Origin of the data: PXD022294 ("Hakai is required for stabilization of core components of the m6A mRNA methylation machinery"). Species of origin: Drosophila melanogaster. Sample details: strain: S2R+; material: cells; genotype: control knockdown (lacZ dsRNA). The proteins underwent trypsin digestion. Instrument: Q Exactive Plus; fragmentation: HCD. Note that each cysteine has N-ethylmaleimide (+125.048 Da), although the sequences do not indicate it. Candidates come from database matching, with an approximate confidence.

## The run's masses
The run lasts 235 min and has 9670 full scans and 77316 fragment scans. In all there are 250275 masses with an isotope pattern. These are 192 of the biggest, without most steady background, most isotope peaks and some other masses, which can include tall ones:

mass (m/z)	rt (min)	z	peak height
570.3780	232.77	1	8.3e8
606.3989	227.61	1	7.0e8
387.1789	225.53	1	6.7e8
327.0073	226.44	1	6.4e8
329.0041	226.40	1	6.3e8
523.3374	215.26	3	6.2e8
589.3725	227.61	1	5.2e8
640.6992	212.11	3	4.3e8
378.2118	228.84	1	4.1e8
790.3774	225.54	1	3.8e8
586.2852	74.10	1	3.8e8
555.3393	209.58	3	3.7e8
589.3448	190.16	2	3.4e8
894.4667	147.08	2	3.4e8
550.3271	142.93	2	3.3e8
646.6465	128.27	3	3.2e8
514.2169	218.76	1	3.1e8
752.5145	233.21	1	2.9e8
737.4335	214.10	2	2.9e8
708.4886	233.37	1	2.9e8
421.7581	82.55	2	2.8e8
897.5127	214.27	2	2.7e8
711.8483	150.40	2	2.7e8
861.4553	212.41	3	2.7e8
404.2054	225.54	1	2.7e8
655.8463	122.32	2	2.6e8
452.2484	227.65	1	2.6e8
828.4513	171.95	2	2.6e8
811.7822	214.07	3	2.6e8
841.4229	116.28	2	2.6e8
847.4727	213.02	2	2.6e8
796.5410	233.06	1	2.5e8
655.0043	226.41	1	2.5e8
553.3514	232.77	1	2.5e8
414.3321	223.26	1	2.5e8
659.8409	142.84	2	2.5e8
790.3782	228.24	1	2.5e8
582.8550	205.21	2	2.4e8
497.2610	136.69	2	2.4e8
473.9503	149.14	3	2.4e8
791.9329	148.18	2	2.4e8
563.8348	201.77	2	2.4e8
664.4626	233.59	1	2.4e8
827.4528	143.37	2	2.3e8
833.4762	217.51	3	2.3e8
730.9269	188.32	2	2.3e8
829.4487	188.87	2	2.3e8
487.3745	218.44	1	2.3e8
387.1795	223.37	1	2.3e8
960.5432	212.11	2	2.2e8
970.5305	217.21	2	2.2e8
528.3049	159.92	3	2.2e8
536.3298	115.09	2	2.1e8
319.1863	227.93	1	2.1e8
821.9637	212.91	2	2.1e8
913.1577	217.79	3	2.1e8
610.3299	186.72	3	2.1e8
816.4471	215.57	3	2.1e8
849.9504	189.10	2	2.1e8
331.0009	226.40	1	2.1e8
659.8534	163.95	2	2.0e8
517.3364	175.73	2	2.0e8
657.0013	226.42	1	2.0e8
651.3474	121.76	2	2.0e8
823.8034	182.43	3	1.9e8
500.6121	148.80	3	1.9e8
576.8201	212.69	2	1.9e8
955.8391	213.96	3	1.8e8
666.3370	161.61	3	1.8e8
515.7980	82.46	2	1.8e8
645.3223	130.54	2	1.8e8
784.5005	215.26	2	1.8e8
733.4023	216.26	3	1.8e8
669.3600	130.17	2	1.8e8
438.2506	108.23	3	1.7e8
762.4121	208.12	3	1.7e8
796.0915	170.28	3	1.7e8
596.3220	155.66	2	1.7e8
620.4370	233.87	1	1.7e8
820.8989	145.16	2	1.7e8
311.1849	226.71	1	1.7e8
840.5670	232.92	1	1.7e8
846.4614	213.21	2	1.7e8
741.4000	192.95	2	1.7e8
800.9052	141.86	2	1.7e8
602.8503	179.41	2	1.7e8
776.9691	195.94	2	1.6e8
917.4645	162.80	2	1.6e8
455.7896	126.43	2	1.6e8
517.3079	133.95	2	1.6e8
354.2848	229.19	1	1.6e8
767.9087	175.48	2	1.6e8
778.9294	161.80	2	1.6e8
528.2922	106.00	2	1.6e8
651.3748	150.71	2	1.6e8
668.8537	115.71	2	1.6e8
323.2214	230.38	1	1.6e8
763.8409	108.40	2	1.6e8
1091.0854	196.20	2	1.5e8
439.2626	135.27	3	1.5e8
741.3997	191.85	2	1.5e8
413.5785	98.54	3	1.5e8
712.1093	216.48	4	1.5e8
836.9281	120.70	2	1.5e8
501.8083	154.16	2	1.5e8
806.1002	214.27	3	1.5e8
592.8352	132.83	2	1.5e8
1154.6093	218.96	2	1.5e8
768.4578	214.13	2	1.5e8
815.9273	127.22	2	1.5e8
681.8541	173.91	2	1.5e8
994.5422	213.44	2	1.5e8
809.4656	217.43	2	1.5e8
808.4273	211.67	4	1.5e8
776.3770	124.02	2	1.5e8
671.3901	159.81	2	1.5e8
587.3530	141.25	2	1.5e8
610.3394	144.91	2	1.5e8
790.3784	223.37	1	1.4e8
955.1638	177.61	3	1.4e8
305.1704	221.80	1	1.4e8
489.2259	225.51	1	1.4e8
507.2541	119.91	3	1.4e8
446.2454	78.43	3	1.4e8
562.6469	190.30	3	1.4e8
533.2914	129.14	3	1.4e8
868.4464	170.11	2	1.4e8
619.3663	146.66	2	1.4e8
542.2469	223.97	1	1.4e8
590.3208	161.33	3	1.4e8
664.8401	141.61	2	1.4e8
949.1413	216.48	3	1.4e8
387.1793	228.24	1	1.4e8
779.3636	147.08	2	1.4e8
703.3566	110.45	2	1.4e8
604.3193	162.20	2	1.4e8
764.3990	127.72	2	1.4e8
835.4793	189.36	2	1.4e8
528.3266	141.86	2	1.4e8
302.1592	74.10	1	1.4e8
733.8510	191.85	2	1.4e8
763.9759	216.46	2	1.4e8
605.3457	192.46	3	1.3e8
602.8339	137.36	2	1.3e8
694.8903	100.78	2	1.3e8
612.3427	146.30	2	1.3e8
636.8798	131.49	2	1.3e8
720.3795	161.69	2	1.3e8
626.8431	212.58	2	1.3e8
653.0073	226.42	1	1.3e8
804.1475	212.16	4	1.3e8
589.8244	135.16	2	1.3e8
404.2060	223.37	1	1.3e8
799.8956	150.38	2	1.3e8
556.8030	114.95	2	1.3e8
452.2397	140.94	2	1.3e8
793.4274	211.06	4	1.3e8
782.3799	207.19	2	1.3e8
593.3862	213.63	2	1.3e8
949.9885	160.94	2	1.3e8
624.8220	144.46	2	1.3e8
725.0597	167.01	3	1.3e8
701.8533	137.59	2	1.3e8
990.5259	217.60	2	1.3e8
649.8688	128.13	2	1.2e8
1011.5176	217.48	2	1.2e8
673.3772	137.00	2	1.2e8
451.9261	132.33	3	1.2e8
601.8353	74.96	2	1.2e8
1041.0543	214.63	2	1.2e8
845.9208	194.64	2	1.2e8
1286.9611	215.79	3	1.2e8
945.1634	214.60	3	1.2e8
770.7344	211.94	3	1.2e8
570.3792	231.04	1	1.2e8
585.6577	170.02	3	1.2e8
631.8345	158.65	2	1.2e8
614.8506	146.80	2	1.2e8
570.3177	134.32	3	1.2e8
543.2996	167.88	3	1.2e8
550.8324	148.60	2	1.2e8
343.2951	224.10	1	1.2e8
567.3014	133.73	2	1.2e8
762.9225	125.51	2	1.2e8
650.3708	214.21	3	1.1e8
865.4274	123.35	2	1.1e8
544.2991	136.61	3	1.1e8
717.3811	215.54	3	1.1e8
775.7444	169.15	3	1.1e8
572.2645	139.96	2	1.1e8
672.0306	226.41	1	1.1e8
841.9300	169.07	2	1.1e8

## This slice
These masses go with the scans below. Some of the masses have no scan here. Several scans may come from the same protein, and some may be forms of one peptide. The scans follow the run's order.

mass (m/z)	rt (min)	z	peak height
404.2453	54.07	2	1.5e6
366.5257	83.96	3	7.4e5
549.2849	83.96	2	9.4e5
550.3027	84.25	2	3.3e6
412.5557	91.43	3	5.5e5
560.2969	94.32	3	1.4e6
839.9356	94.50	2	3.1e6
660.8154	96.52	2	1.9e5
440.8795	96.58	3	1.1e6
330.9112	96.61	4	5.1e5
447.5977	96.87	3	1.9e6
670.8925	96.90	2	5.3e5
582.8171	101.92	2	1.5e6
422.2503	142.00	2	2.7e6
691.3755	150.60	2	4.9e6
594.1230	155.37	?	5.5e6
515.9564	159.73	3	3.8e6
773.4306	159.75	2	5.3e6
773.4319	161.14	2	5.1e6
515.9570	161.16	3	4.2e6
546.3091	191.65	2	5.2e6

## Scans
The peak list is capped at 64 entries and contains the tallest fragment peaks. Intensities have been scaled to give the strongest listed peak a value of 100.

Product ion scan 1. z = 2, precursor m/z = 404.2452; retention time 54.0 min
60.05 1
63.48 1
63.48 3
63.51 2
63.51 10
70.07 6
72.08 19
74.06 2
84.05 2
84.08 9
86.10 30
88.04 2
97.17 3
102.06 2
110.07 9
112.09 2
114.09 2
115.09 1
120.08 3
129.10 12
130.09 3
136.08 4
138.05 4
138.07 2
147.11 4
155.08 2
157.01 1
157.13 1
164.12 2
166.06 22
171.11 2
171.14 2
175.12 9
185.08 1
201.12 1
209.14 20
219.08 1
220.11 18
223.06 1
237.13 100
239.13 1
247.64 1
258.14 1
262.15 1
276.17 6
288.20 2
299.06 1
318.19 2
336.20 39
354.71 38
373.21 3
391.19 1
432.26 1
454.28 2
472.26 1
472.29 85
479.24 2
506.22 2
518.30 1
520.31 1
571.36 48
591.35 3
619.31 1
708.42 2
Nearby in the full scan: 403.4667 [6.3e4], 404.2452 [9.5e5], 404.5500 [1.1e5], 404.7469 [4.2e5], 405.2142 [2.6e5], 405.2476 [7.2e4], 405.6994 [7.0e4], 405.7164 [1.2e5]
Fragment assignments: 60.05 [S immonium] | 70.07 [P immonium] | 72.08 [V immonium] | 86.10 [L/I immonium] | 110.07 [H immonium] | 112.09 [R-17 immonium] | 175.12 [y1] | 201.12 [internal LS] | 209.14 [a2] | 237.13 [b2] | 262.15 [y2] | 318.19 [b3-18] | 336.20 [b3] | 354.71 [y6^2] | 454.28 [y4-18] | 472.29 [y4] | 571.36 [y5] | 708.42 [y6]
Suggested sequence: VHVPLSR
Probability: 99%
Protein: GH16847p (Tbc1d8-9, Q9VP46)

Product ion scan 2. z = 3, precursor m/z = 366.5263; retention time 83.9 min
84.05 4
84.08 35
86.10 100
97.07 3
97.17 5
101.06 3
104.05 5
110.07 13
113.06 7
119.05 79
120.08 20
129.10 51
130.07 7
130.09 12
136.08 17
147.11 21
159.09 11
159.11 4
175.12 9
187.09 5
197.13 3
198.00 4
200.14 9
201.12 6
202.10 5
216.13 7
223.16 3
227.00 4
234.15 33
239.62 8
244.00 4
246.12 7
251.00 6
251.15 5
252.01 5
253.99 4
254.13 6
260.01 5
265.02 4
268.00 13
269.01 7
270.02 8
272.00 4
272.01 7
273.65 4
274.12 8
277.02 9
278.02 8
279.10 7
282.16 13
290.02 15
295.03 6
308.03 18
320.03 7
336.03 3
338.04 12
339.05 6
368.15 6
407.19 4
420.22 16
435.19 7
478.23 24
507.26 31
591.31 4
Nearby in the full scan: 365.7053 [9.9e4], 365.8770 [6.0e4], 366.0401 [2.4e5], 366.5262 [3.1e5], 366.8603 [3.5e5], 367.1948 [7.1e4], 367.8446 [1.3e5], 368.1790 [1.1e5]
Fragment assignments: 84.08 [K-17 immonium] | 86.10 [L/I immonium] | 129.10 [y1-18] | 130.09 [y1-17] | 136.08 [Y immonium] | 147.11 [y1] | 159.09 [W immonium] | 200.14 [b2] | 202.10 [y3-17^2] | 216.13 [y2-18] | 234.15 [y2] | 239.62 [b4^2] | 254.13 [y4^2] | 407.19 [internal KYD] | 420.22 [y3] | 478.23 [b4] | 507.26 [y4] | 591.31 [b5]
Suggested sequence: AKYDISWSK
Probability: 99%
Protein: GH16847p (Tbc1d8-9, Q9VP46)

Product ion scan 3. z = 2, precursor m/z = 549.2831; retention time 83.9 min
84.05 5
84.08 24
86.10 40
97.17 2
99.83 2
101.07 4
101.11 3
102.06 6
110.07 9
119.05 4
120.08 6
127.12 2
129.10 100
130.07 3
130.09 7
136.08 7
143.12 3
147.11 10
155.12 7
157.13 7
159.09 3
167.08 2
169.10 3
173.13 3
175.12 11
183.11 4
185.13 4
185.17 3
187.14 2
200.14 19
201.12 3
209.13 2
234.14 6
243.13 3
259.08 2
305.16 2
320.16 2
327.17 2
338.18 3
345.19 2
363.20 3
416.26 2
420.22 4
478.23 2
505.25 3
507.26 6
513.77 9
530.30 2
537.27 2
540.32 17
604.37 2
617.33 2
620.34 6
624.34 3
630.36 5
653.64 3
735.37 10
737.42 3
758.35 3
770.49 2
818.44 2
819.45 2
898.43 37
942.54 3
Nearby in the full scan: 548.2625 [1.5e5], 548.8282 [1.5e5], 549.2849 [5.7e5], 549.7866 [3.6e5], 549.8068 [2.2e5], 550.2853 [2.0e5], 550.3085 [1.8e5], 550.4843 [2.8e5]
The same neutral mass as scan 2, at another charge and at about the same time. Recurring here: that scan's b2, b4, y1, y2, y3 and y4.
Fragment assignments: 84.08 [K-17 immonium] | 86.10 [L/I immonium] | 101.11 [K immonium] | 129.10 [y1-18] | 130.09 [y1-17] | 136.08 [Y immonium] | 147.11 [y1] | 159.09 [W immonium] | 183.11 [b2-17] | 200.14 [b2] | 234.14 [y2] | 345.19 [b3-18] | 363.20 [b3] | 420.22 [y3] | 478.23 [b4] | 505.25 [y8-17^2] | 507.26 [y4] | 513.77 [y8^2] | 620.34 [y5] | 735.37 [y6] | 898.43 [y7]
Suggested sequence: AKYDISWSK
Probability: 99%
Protein: GH16847p (Tbc1d8-9, Q9VP46)

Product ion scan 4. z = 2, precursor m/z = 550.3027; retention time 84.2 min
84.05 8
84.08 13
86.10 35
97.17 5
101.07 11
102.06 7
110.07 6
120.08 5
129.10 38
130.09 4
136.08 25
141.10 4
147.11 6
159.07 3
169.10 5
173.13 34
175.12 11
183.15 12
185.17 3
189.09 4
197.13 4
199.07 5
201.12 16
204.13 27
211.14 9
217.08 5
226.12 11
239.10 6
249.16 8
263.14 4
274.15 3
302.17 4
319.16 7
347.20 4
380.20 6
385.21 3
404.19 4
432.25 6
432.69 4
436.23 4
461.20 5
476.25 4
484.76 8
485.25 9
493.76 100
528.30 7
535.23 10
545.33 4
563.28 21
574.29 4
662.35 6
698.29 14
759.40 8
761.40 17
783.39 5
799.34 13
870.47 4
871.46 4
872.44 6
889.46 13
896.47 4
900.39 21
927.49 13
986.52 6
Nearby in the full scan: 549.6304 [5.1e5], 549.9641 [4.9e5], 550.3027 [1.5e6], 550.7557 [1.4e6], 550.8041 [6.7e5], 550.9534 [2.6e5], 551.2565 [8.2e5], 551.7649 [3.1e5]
Fragment assignments: 84.05 [E-18 immonium] | 84.08 [K-17 immonium] | 86.10 [L/I immonium] | 101.07 [Q immonium] | 102.06 [E immonium] | 129.10 [y1-18] | 130.09 [y1-17] | 147.11 [y1] | 183.15 [a2] | 204.13 [y2] | 211.14 [b2] | 226.12 [internal PQ] | 319.16 [y3] | 432.25 [y4] | 436.23 [y8-18^2] | 484.76 [y9-18^2] | 485.25 [y9-17^2] | 493.76 [y9^2] | 545.33 [y5] | 761.40 [y7] | 871.46 [y8-18] | 872.44 [y8-17] | 889.46 [y8] | 896.47 [b8] | 986.52 [y9]
Suggested sequence: LPQSEIIDGK
Probability: 99%
Protein: GH16847p (Tbc1d8-9, Q9VP46)
Another precursor seems to contribute: ESVYIKPAPVSETAR, 3+, precursor 549.63. Ions: 175.12 [y1] | 217.08 [b2] | 347.20 [y3] | 476.25 [y4] | 563.28 [y5] | 662.35 [y6] | 759.40 [y7] | 927.49 [y9]

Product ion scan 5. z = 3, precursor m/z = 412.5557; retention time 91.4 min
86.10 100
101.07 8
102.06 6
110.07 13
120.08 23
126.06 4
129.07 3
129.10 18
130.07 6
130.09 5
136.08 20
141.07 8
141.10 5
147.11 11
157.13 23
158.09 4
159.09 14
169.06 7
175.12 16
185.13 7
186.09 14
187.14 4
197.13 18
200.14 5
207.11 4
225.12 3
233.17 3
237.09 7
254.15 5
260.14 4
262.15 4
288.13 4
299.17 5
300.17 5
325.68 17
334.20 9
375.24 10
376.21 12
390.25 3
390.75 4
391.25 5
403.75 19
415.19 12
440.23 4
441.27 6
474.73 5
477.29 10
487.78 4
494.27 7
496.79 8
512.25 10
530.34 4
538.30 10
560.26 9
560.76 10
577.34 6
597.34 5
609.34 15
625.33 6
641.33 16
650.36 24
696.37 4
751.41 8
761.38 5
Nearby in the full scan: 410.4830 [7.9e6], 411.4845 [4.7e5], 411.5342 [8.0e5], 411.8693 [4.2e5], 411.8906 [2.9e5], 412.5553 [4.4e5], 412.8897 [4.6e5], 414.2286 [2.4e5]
Fragment assignments: 86.10 [L/I immonium] | 136.08 [Y immonium] | 158.09 [a2] | 159.09 [W immonium] | 169.06 [b2-17] | 175.12 [y1] | 186.09 [b2] | 299.17 [b3] | 325.68 [y5^2] | 376.21 [y6^2] | 390.25 [y3] | 650.36 [y5] | 751.41 [y6]
Suggested sequence: ANIWTPYSKR
Probability: 99%
Protein: GH16847p (Tbc1d8-9, Q9VP46)

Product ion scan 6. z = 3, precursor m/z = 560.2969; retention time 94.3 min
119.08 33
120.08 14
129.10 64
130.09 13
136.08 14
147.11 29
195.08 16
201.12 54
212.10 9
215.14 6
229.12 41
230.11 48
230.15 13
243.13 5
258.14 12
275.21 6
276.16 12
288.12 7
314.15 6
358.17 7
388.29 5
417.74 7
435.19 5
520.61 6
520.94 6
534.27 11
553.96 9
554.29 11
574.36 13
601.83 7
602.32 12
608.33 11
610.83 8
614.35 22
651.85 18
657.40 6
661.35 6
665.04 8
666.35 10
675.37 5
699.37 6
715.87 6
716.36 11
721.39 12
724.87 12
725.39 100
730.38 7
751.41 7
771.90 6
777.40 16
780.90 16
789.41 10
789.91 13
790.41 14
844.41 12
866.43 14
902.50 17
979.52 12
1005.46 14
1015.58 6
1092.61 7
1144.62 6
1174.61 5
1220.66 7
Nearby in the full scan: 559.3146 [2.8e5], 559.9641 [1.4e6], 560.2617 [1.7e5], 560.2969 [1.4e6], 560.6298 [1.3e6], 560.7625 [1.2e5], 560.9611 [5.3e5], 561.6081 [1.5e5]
Fragment assignments: 120.08 [F immonium] | 129.10 [y1-18] | 130.09 [y1-17] | 147.11 [y1] | 212.10 [b2-18] | 230.11 [b2] | 258.14 [y2-18] | 276.16 [y2] | 288.12 [internal SAE] | 435.19 [internal FSAE] | 554.29 [prec-18^3] | 608.33 [y10^2] | 651.85 [y11^2] | 661.35 [y5] | 725.39 [y12^2] | 780.90 [y13-17^2] | 789.41 [y6] | 902.50 [y7] | 1015.58 [y8] | 1144.62 [y9]
Suggested sequence: TQFSAEIIQKQEEK
Probability: 90%
Protein: GH16847p (Tbc1d8-9, Q9VP46)

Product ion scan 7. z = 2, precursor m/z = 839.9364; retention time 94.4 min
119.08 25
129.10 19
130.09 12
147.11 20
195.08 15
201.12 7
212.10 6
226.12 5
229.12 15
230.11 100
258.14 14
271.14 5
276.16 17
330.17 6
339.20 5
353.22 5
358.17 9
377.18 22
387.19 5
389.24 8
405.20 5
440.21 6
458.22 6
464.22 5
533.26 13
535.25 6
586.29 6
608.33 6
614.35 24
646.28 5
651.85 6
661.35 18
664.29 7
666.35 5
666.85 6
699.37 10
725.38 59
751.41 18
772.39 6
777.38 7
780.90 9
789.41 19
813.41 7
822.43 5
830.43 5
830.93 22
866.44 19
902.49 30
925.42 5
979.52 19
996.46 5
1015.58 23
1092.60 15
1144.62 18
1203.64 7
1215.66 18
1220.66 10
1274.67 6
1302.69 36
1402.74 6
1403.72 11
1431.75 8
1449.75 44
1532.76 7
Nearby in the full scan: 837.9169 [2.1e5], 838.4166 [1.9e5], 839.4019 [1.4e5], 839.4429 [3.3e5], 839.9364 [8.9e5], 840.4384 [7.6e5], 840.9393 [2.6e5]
The same neutral mass as scan 6, in a different charge state and at about the same time. Shared peaks include scan 6's y5, y6, y7, y8, y9, y10^2, y11^2 and y12^2.
Fragment assignments: 129.10 [y1-18] | 130.09 [y1-17] | 147.11 [y1] | 212.10 [b2-18] | 230.11 [b2] | 258.14 [y2-18] | 276.16 [y2] | 377.18 [b3] | 387.19 [y3-18] | 405.20 [y3] | 464.22 [b4] | 533.26 [y4] | 535.25 [b5] | 608.33 [y10^2] | 646.28 [b6-18] | 651.85 [y11^2] | 661.35 [y5] | 664.29 [b6] | 725.38 [y12^2] | 772.39 [y6-17] | 777.38 [b7] | 780.90 [y13-17^2] | 789.41 [y6] | 830.93 [prec-18^2] | 902.49 [y7] | 1015.58 [y8] | 1144.62 [y9] | 1215.66 [y10] | 1274.67 [b11] | 1302.69 [y11] | 1403.72 [b12] | 1431.75 [y12-18] | 1449.75 [y12] | 1532.76 [b13]
Suggested sequence: TQFSAEIIQKQEEK
Probability: 99%
Protein: GH16847p (Tbc1d8-9, Q9VP46)

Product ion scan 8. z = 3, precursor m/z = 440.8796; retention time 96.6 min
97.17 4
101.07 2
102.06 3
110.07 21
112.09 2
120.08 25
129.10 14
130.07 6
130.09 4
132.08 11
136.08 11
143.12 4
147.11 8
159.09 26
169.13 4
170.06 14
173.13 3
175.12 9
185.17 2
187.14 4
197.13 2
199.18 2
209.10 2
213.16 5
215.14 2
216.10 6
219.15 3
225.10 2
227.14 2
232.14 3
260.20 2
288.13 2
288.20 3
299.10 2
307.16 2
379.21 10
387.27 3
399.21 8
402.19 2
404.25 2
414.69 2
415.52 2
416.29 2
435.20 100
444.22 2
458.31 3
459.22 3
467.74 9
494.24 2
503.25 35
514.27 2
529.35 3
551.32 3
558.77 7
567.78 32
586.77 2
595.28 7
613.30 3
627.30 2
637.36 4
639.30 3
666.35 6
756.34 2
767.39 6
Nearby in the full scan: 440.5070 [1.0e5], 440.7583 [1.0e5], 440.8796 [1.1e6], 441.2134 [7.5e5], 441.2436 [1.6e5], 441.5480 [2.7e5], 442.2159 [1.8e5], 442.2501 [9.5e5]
Fragment assignments: 102.06 [E immonium] | 110.07 [H immonium] | 112.09 [R-17 immonium] | 120.08 [F immonium] | 159.09 [W immonium] | 175.12 [y1] | 209.10 [internal AH] | 232.14 [y2] | 288.13 [a2] | 379.21 [y3] | 399.21 [y6^2] | 435.20 [prec-17^3] | 459.22 [y7-17^2] | 467.74 [y7^2] | 494.24 [y4] | 503.25 [y8^2] | 558.77 [y9-18^2] | 567.78 [y9^2]
Suggested sequence: WEAHFRDFGR
Probability: 99%
Protein: GH16847p (Tbc1d8-9, Q9VP46)

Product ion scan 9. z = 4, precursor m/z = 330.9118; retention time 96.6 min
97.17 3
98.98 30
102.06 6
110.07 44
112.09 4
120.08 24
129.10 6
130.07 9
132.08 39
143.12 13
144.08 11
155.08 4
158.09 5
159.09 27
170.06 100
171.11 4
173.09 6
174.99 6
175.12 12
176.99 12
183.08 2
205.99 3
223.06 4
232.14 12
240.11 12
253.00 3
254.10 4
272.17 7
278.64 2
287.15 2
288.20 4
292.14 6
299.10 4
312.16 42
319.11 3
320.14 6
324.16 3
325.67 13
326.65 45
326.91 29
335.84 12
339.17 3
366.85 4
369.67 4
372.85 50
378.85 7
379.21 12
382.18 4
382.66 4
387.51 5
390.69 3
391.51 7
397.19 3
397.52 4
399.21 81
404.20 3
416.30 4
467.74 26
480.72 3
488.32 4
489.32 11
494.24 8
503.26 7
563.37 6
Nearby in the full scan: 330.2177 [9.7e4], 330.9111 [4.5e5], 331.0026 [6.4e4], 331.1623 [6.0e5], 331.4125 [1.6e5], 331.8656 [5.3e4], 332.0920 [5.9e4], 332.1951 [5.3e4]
Same neutral mass as scan 8, at another charge and at about the same time. Recurring here: scan 8's y1, y2, y3, y4, y6^2, y7^2 and y8^2.
Fragment assignments: 102.06 [E immonium] | 110.07 [H immonium] | 112.09 [R-17 immonium] | 120.08 [F immonium] | 158.09 [y1-17] | 159.09 [W immonium] | 175.12 [y1] | 232.14 [y2] | 312.16 [y7^3] | 325.67 [y5^2] | 326.65 [prec-17^4] | 326.91 [prec-17^4 M+1] | 335.84 [y8^3] | 378.85 [y9^3] | 379.21 [y3] | 390.69 [y6-17^2] | 399.21 [y6^2] | 467.74 [y7^2] | 494.24 [y4] | 503.26 [y8^2]
Suggested sequence: WEAHFRDFGR
Probability: 99%
Protein: GH16847p (Tbc1d8-9, Q9VP46)

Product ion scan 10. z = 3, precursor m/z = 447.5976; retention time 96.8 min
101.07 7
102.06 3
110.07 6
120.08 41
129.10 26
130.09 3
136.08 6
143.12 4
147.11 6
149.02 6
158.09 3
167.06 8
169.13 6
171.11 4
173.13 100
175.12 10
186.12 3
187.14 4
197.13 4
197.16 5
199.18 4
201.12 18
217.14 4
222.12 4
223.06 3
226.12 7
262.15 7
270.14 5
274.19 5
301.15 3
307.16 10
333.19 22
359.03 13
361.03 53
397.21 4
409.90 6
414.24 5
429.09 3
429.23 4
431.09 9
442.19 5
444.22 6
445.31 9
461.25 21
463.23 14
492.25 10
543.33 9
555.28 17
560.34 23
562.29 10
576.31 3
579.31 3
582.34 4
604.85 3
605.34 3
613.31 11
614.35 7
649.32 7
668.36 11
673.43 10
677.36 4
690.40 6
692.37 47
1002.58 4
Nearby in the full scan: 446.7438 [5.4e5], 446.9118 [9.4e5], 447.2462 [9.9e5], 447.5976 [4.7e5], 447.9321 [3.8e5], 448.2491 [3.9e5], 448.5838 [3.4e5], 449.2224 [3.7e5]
Compared with scan 4, this peptide measures about 241.18 Da heavier. Shared peaks include scan 4's y1. Moved by the same mass, divided by the ion's charge: that scan's y2 to 445.31 (y4 here), y3 to 560.34 (y5 here), y4 to 673.43 (y6 here), y7 to 1002.58 (y9 here), y9^2 to 614.35 (y11^2 here).
Fragment assignments: 101.07 [Q immonium] | 102.06 [E immonium] | 129.10 [y1-18] | 130.09 [y1-17] | 147.11 [y1] | 409.90 [y11^3] | 445.31 [y4] | 555.28 [b5] | 560.34 [y5] | 614.35 [y11^2] | 668.36 [b6] | 673.43 [y6] | 1002.58 [y9]
Suggested sequence: LPQSEIIDGKIK
Probability: 90%
Protein: GH16847p (Tbc1d8-9, Q9VP46)
Another precursor seems to contribute: KILMGFSTQASR, 3+, precursor 446.91. Ions: 175.12 [y1] | 262.15 [y2] | 333.19 [y3] | 461.25 [y4] | 543.33 [b5] | 562.29 [y5] | 649.32 [y6] | 690.40 [b6]

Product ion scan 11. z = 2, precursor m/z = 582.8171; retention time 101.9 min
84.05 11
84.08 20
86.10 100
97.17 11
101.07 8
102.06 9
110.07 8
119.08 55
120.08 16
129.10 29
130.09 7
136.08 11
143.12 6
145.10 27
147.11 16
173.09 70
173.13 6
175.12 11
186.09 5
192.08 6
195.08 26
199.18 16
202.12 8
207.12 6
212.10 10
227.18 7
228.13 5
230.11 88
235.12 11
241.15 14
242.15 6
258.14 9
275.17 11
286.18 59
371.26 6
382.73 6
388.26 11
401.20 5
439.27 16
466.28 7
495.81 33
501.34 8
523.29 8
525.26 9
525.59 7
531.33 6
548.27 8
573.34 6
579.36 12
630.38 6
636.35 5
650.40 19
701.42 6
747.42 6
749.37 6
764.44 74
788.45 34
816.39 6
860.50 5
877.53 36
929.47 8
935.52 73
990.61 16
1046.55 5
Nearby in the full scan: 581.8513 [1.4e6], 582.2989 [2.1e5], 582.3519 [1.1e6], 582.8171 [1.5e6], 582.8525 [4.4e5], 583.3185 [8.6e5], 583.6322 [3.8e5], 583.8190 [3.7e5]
Relative to scan 7, this peptide measures about 514.24 Da lighter. Recurring here: that scan's b2 and y1. Moved by the same mass: that scan's y6 to 275.17 (y2 here), y7 to 388.26 (y3 here), y8 to 501.34 (y4 here), y9 to 630.38 (y5 here), y10 to 701.42 (y6 here).
Fragment assignments: 84.05 [E-18 immonium] | 84.08 [K-17 immonium] | 86.10 [L/I immonium] | 101.07 [Q immonium] | 102.06 [E immonium] | 120.08 [F immonium] | 129.10 [y1-18] | 130.09 [y1-17] | 147.11 [y1] | 202.12 [a2] | 212.10 [b2-18] | 230.11 [b2] | 258.14 [y2-17] | 275.17 [y2] | 388.26 [y3] | 401.20 [internal SAEI] | 501.34 [y4] | 523.29 [y9-18^2] | 630.38 [y5] | 701.42 [y6] | 788.45 [y7] | 935.52 [y8] | 1046.55 [y9-17]
Suggested sequence: TQFSAEIIQK
Probability: 99%
Protein: GH16847p (Tbc1d8-9, Q9VP46)
Another precursor seems to contribute: TALINAIYRK, 2+, precursor 581.85. Ions: 173.09 [b2] | 286.18 [b3] | 466.28 [y3] | 579.36 [y4] | 650.40 [y5] | 764.44 [y6] | 877.53 [y7] | 990.61 [y8]

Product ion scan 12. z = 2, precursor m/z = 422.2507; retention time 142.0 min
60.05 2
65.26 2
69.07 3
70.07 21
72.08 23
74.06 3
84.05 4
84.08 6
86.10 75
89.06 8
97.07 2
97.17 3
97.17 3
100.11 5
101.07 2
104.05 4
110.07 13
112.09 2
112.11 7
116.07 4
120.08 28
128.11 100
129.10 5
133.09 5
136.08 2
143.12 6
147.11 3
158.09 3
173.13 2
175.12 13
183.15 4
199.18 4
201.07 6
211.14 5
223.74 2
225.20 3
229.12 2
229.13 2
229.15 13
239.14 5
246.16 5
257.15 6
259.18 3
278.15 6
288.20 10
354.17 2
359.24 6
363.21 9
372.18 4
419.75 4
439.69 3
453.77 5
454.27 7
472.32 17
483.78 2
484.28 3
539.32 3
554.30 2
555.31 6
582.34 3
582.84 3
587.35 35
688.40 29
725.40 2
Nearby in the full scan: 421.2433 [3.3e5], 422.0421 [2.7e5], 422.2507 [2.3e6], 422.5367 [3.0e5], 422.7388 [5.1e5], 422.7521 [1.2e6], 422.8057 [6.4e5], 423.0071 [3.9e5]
Fragment assignments: 74.06 [T immonium] | 86.10 [L/I immonium] | 112.09 [R-17 immonium] | 128.11 [a1] | 158.09 [y1-17] | 175.12 [y1] | 229.12 [internal DL] | 229.13 [y2-17] | 229.15 [a2] | 239.14 [b2-18] | 246.16 [y2] | 257.15 [b2] | 354.17 [b3-18] | 359.24 [y3] | 372.18 [b3] | 472.32 [y4] | 587.35 [y5] | 688.40 [y6]
Suggested sequence: (+42.01)-ITDLLAR
Probability: 85%
Protein: GH16847p (Tbc1d8-9, Q9VP46)

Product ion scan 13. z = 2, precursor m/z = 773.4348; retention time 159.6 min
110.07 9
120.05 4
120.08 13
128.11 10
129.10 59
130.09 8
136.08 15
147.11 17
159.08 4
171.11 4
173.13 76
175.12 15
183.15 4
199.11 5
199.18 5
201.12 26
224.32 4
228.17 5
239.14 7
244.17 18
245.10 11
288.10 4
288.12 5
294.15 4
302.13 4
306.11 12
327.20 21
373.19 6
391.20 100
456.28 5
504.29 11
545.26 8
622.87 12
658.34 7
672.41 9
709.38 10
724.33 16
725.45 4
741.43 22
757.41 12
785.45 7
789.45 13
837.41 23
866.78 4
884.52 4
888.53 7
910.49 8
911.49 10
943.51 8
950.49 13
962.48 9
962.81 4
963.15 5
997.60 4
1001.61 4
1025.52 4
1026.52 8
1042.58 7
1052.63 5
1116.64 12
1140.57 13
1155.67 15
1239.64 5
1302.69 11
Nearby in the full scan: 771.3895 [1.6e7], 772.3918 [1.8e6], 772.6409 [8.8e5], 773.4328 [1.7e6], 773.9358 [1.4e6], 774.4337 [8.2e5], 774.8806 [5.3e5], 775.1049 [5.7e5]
Fragment assignments: 129.10 [y1-18] | 130.09 [y1-17] | 147.11 [y1] | 294.15 [y2] | 302.13 [b3] | 327.20 [y3-64] | 373.19 [y3-18] | 391.20 [y3] | 456.28 [internal VKDL] | 504.29 [y4] | 545.26 [b5] | 622.87 [y11^2] | 658.34 [b6] | 672.41 [y12^2] | 725.45 [y7-64] | 741.43 [prec-64^2] | 757.41 [b7] | 789.45 [y7] | 888.53 [y8] | 943.51 [b9] | 1001.61 [y9] | 1042.58 [b10] | 1052.63 [y10-64] | 1116.64 [y10] | 1155.67 [b11]
Suggested sequence: SDVKDLVSVVIPM(+15.99)K
Probability: 99%
Protein: GH16847p (Tbc1d8-9, Q9VP46)

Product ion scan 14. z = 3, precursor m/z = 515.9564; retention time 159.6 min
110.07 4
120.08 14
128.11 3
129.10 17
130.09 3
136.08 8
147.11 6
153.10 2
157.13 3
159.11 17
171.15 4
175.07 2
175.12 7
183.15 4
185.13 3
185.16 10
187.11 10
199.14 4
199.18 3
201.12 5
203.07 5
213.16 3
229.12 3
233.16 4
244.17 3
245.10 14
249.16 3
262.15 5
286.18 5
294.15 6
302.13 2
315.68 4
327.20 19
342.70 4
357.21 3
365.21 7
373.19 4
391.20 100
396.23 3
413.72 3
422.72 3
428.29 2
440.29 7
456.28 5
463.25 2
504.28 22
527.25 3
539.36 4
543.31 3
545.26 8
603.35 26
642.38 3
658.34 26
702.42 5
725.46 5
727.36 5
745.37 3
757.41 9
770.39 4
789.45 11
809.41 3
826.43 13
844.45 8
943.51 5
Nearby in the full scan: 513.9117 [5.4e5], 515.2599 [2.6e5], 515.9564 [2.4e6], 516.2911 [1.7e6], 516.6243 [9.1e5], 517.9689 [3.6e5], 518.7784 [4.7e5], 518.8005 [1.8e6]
The same neutral mass as scan 13, in a different charge state and at about the same time. Shared peaks include scan 13's b6, b7, b9, y1, y2, y3, y4 and y7.
Fragment assignments: 129.10 [y1-18] | 130.09 [y1-17] | 147.11 [y1] | 159.11 [internal VS-28] | 171.15 [internal VV-28] | 175.07 [a2] | 185.16 [internal LV-28] | 187.11 [internal VS] | 199.14 [internal VV] | 201.12 [internal DL-28] | 203.07 [b2] | 213.16 [internal LV] | 229.12 [internal DL] | 245.10 [internal PM(+15.99)] | 286.18 [internal VSV] | 294.15 [y2] | 302.13 [b3] | 327.20 [y3-64] | 357.21 [internal KDL] | 373.19 [y3-18] | 391.20 [y3] | 413.72 [b8-18^2] | 422.72 [b8^2] | 440.29 [y4-64] | 456.28 [internal VKDL] | 463.25 [b9-18^2] | 504.28 [y4] | 527.25 [b5-18] | 539.36 [y5-64] | 545.26 [b5] | 603.35 [y5] | 658.34 [b6] | 702.42 [y6] | 725.46 [y7-64] | 757.41 [b7] | 789.45 [y7] | 826.43 [b8-18] | 844.45 [b8] | 943.51 [b9]
Suggested sequence: SDVKDLVSVVIPM(+15.99)K
Probability: 99%
Protein: GH16847p (Tbc1d8-9, Q9VP46)

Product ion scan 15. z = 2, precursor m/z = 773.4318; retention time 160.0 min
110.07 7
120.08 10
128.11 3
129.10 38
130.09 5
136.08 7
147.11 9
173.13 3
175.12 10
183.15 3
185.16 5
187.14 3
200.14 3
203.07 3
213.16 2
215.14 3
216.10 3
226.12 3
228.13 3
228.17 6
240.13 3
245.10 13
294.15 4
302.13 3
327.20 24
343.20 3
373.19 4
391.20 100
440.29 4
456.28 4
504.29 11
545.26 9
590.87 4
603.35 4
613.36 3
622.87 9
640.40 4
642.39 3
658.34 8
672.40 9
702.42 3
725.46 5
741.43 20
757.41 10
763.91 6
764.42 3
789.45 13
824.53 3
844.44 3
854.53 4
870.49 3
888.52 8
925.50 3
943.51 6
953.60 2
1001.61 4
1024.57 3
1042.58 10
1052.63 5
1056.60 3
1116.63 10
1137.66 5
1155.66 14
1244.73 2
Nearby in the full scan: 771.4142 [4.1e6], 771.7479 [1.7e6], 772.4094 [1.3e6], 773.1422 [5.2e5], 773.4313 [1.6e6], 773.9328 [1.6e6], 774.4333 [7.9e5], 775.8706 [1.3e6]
The same neutral mass as scan 14, in a different charge state and at about the same time. Recurring here: that scan's b9, y1, y2, y3, y4, y5, y6 and y7.
Fragment assignments: 129.10 [y1-18] | 130.09 [y1-17] | 147.11 [y1] | 185.16 [internal LV-28] | 203.07 [b2] | 213.16 [internal LV] | 228.17 [internal VK] | 245.10 [internal PM(+15.99)] | 294.15 [y2] | 302.13 [b3] | 327.20 [y3-64] | 343.20 [internal DVK] | 373.19 [y3-18] | 391.20 [y3] | 440.29 [y4-64] | 456.28 [internal VKDL] | 504.29 [y4] | 545.26 [b5] | 590.87 [y11-64^2] | 603.35 [y5] | 622.87 [y11^2] | 640.40 [y12-64^2] | 658.34 [b6] | 672.40 [y12^2] | 702.42 [y6] | 725.46 [y7-64] | 741.43 [prec-64^2] | 757.41 [b7] | 764.42 [prec-18^2] | 789.45 [y7] | 824.53 [y8-64] | 844.44 [b8] | 888.52 [y8] | 925.50 [b9-18] | 943.51 [b9] | 1001.61 [y9] | 1024.57 [b10-18] | 1042.58 [b10] | 1052.63 [y10-64] | 1116.63 [y10] | 1137.66 [b11-18] | 1155.66 [b11] | 1244.73 [y11]
Suggested sequence: SDVKDLVSVVIPM(+15.99)K
Probability: 99%
Protein: GH16847p (Tbc1d8-9, Q9VP46)

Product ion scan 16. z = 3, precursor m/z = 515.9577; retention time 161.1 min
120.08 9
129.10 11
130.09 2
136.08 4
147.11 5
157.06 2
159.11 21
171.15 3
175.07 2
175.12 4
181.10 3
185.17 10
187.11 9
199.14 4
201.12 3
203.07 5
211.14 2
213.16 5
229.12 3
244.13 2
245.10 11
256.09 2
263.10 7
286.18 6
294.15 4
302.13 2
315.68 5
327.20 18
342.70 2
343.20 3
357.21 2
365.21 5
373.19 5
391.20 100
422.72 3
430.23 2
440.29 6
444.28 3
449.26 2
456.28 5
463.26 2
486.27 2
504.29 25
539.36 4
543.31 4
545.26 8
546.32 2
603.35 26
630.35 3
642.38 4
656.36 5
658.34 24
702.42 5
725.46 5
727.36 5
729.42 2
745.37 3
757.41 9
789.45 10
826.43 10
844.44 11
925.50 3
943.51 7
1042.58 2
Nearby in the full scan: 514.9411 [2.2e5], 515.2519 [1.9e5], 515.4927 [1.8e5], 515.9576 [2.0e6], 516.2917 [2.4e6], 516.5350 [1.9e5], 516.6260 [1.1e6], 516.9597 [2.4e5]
The same neutral mass as scan 15, at another charge. Shared peaks include that scan's b10, y1, y2, y3, y4, y5, y6 and y7.
Fragment assignments: 129.10 [y1-18] | 130.09 [y1-17] | 147.11 [y1] | 159.11 [internal VS-28] | 171.15 [internal VV-28] | 175.07 [a2] | 185.17 [internal LV-28] | 187.11 [internal VS] | 199.14 [internal VV] | 201.12 [internal DL-28] | 203.07 [b2] | 211.14 [internal IP] | 213.16 [internal LV] | 229.12 [internal DL] | 244.13 [y4-17^2] | 245.10 [internal PM(+15.99)] | 286.18 [internal VSV] | 294.15 [y2] | 302.13 [b3] | 327.20 [y3-64] | 343.20 [y6-17^2] | 357.21 [internal KDL] | 373.19 [y3-18] | 391.20 [y3] | 422.72 [b8^2] | 430.23 [b4] | 440.29 [y4-64] | 456.28 [internal VKDL] | 463.26 [b9-18^2] | 486.27 [y4-18] | 504.29 [y4] | 539.36 [y5-64] | 545.26 [b5] | 603.35 [y5] | 630.35 [a6] | 658.34 [b6] | 702.42 [y6] | 725.46 [y7-64] | 729.42 [a7] | 757.41 [b7] | 789.45 [y7] | 826.43 [b8-18] | 844.44 [b8] | 925.50 [b9-18] | 943.51 [b9] | 1042.58 [b10]
Suggested sequence: SDVKDLVSVVIPM(+15.99)K
Probability: 99%
Protein: GH16847p (Tbc1d8-9, Q9VP46)

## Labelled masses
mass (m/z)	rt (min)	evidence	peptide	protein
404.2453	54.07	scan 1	VHVPLSR	Tbc1d8-9
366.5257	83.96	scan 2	AKYDISWSK	Tbc1d8-9
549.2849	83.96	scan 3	AKYDISWSK	Tbc1d8-9
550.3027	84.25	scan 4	LPQSEIIDGK	Tbc1d8-9
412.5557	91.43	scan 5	ANIWTPYSKR	Tbc1d8-9
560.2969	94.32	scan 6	TQFSAEIIQKQEEK	Tbc1d8-9
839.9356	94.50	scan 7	TQFSAEIIQKQEEK	Tbc1d8-9
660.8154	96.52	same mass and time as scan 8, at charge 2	WEAHFRDFGR	Tbc1d8-9
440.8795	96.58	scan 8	WEAHFRDFGR	Tbc1d8-9
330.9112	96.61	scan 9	WEAHFRDFGR	Tbc1d8-9
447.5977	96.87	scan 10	LPQSEIIDGKIK	Tbc1d8-9
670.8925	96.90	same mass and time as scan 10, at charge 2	LPQSEIIDGKIK	Tbc1d8-9
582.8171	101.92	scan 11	TQFSAEIIQK	Tbc1d8-9
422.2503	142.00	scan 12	(+42.01)-ITDLLAR	Tbc1d8-9
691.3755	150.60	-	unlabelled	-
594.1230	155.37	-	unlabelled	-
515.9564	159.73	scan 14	SDVKDLVSVVIPM(+15.99)K	Tbc1d8-9
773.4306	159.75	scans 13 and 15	SDVKDLVSVVIPM(+15.99)K	Tbc1d8-9
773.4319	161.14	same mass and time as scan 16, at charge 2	SDVKDLVSVVIPM(+15.99)K	Tbc1d8-9
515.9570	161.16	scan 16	SDVKDLVSVVIPM(+15.99)K	Tbc1d8-9
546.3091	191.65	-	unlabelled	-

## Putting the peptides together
- Scans 1, 2, 3, 4, 5, 6, 7, 8, 9, 10, 11, 12, 13, 14, 15 and 16: 10 peptides of GH16847p (Tbc1d8-9, Q9VP46). These scans cover residues 290-311, 328-341, 385-398, 401-409, 419-432 and 436-445 of its 1291 residues.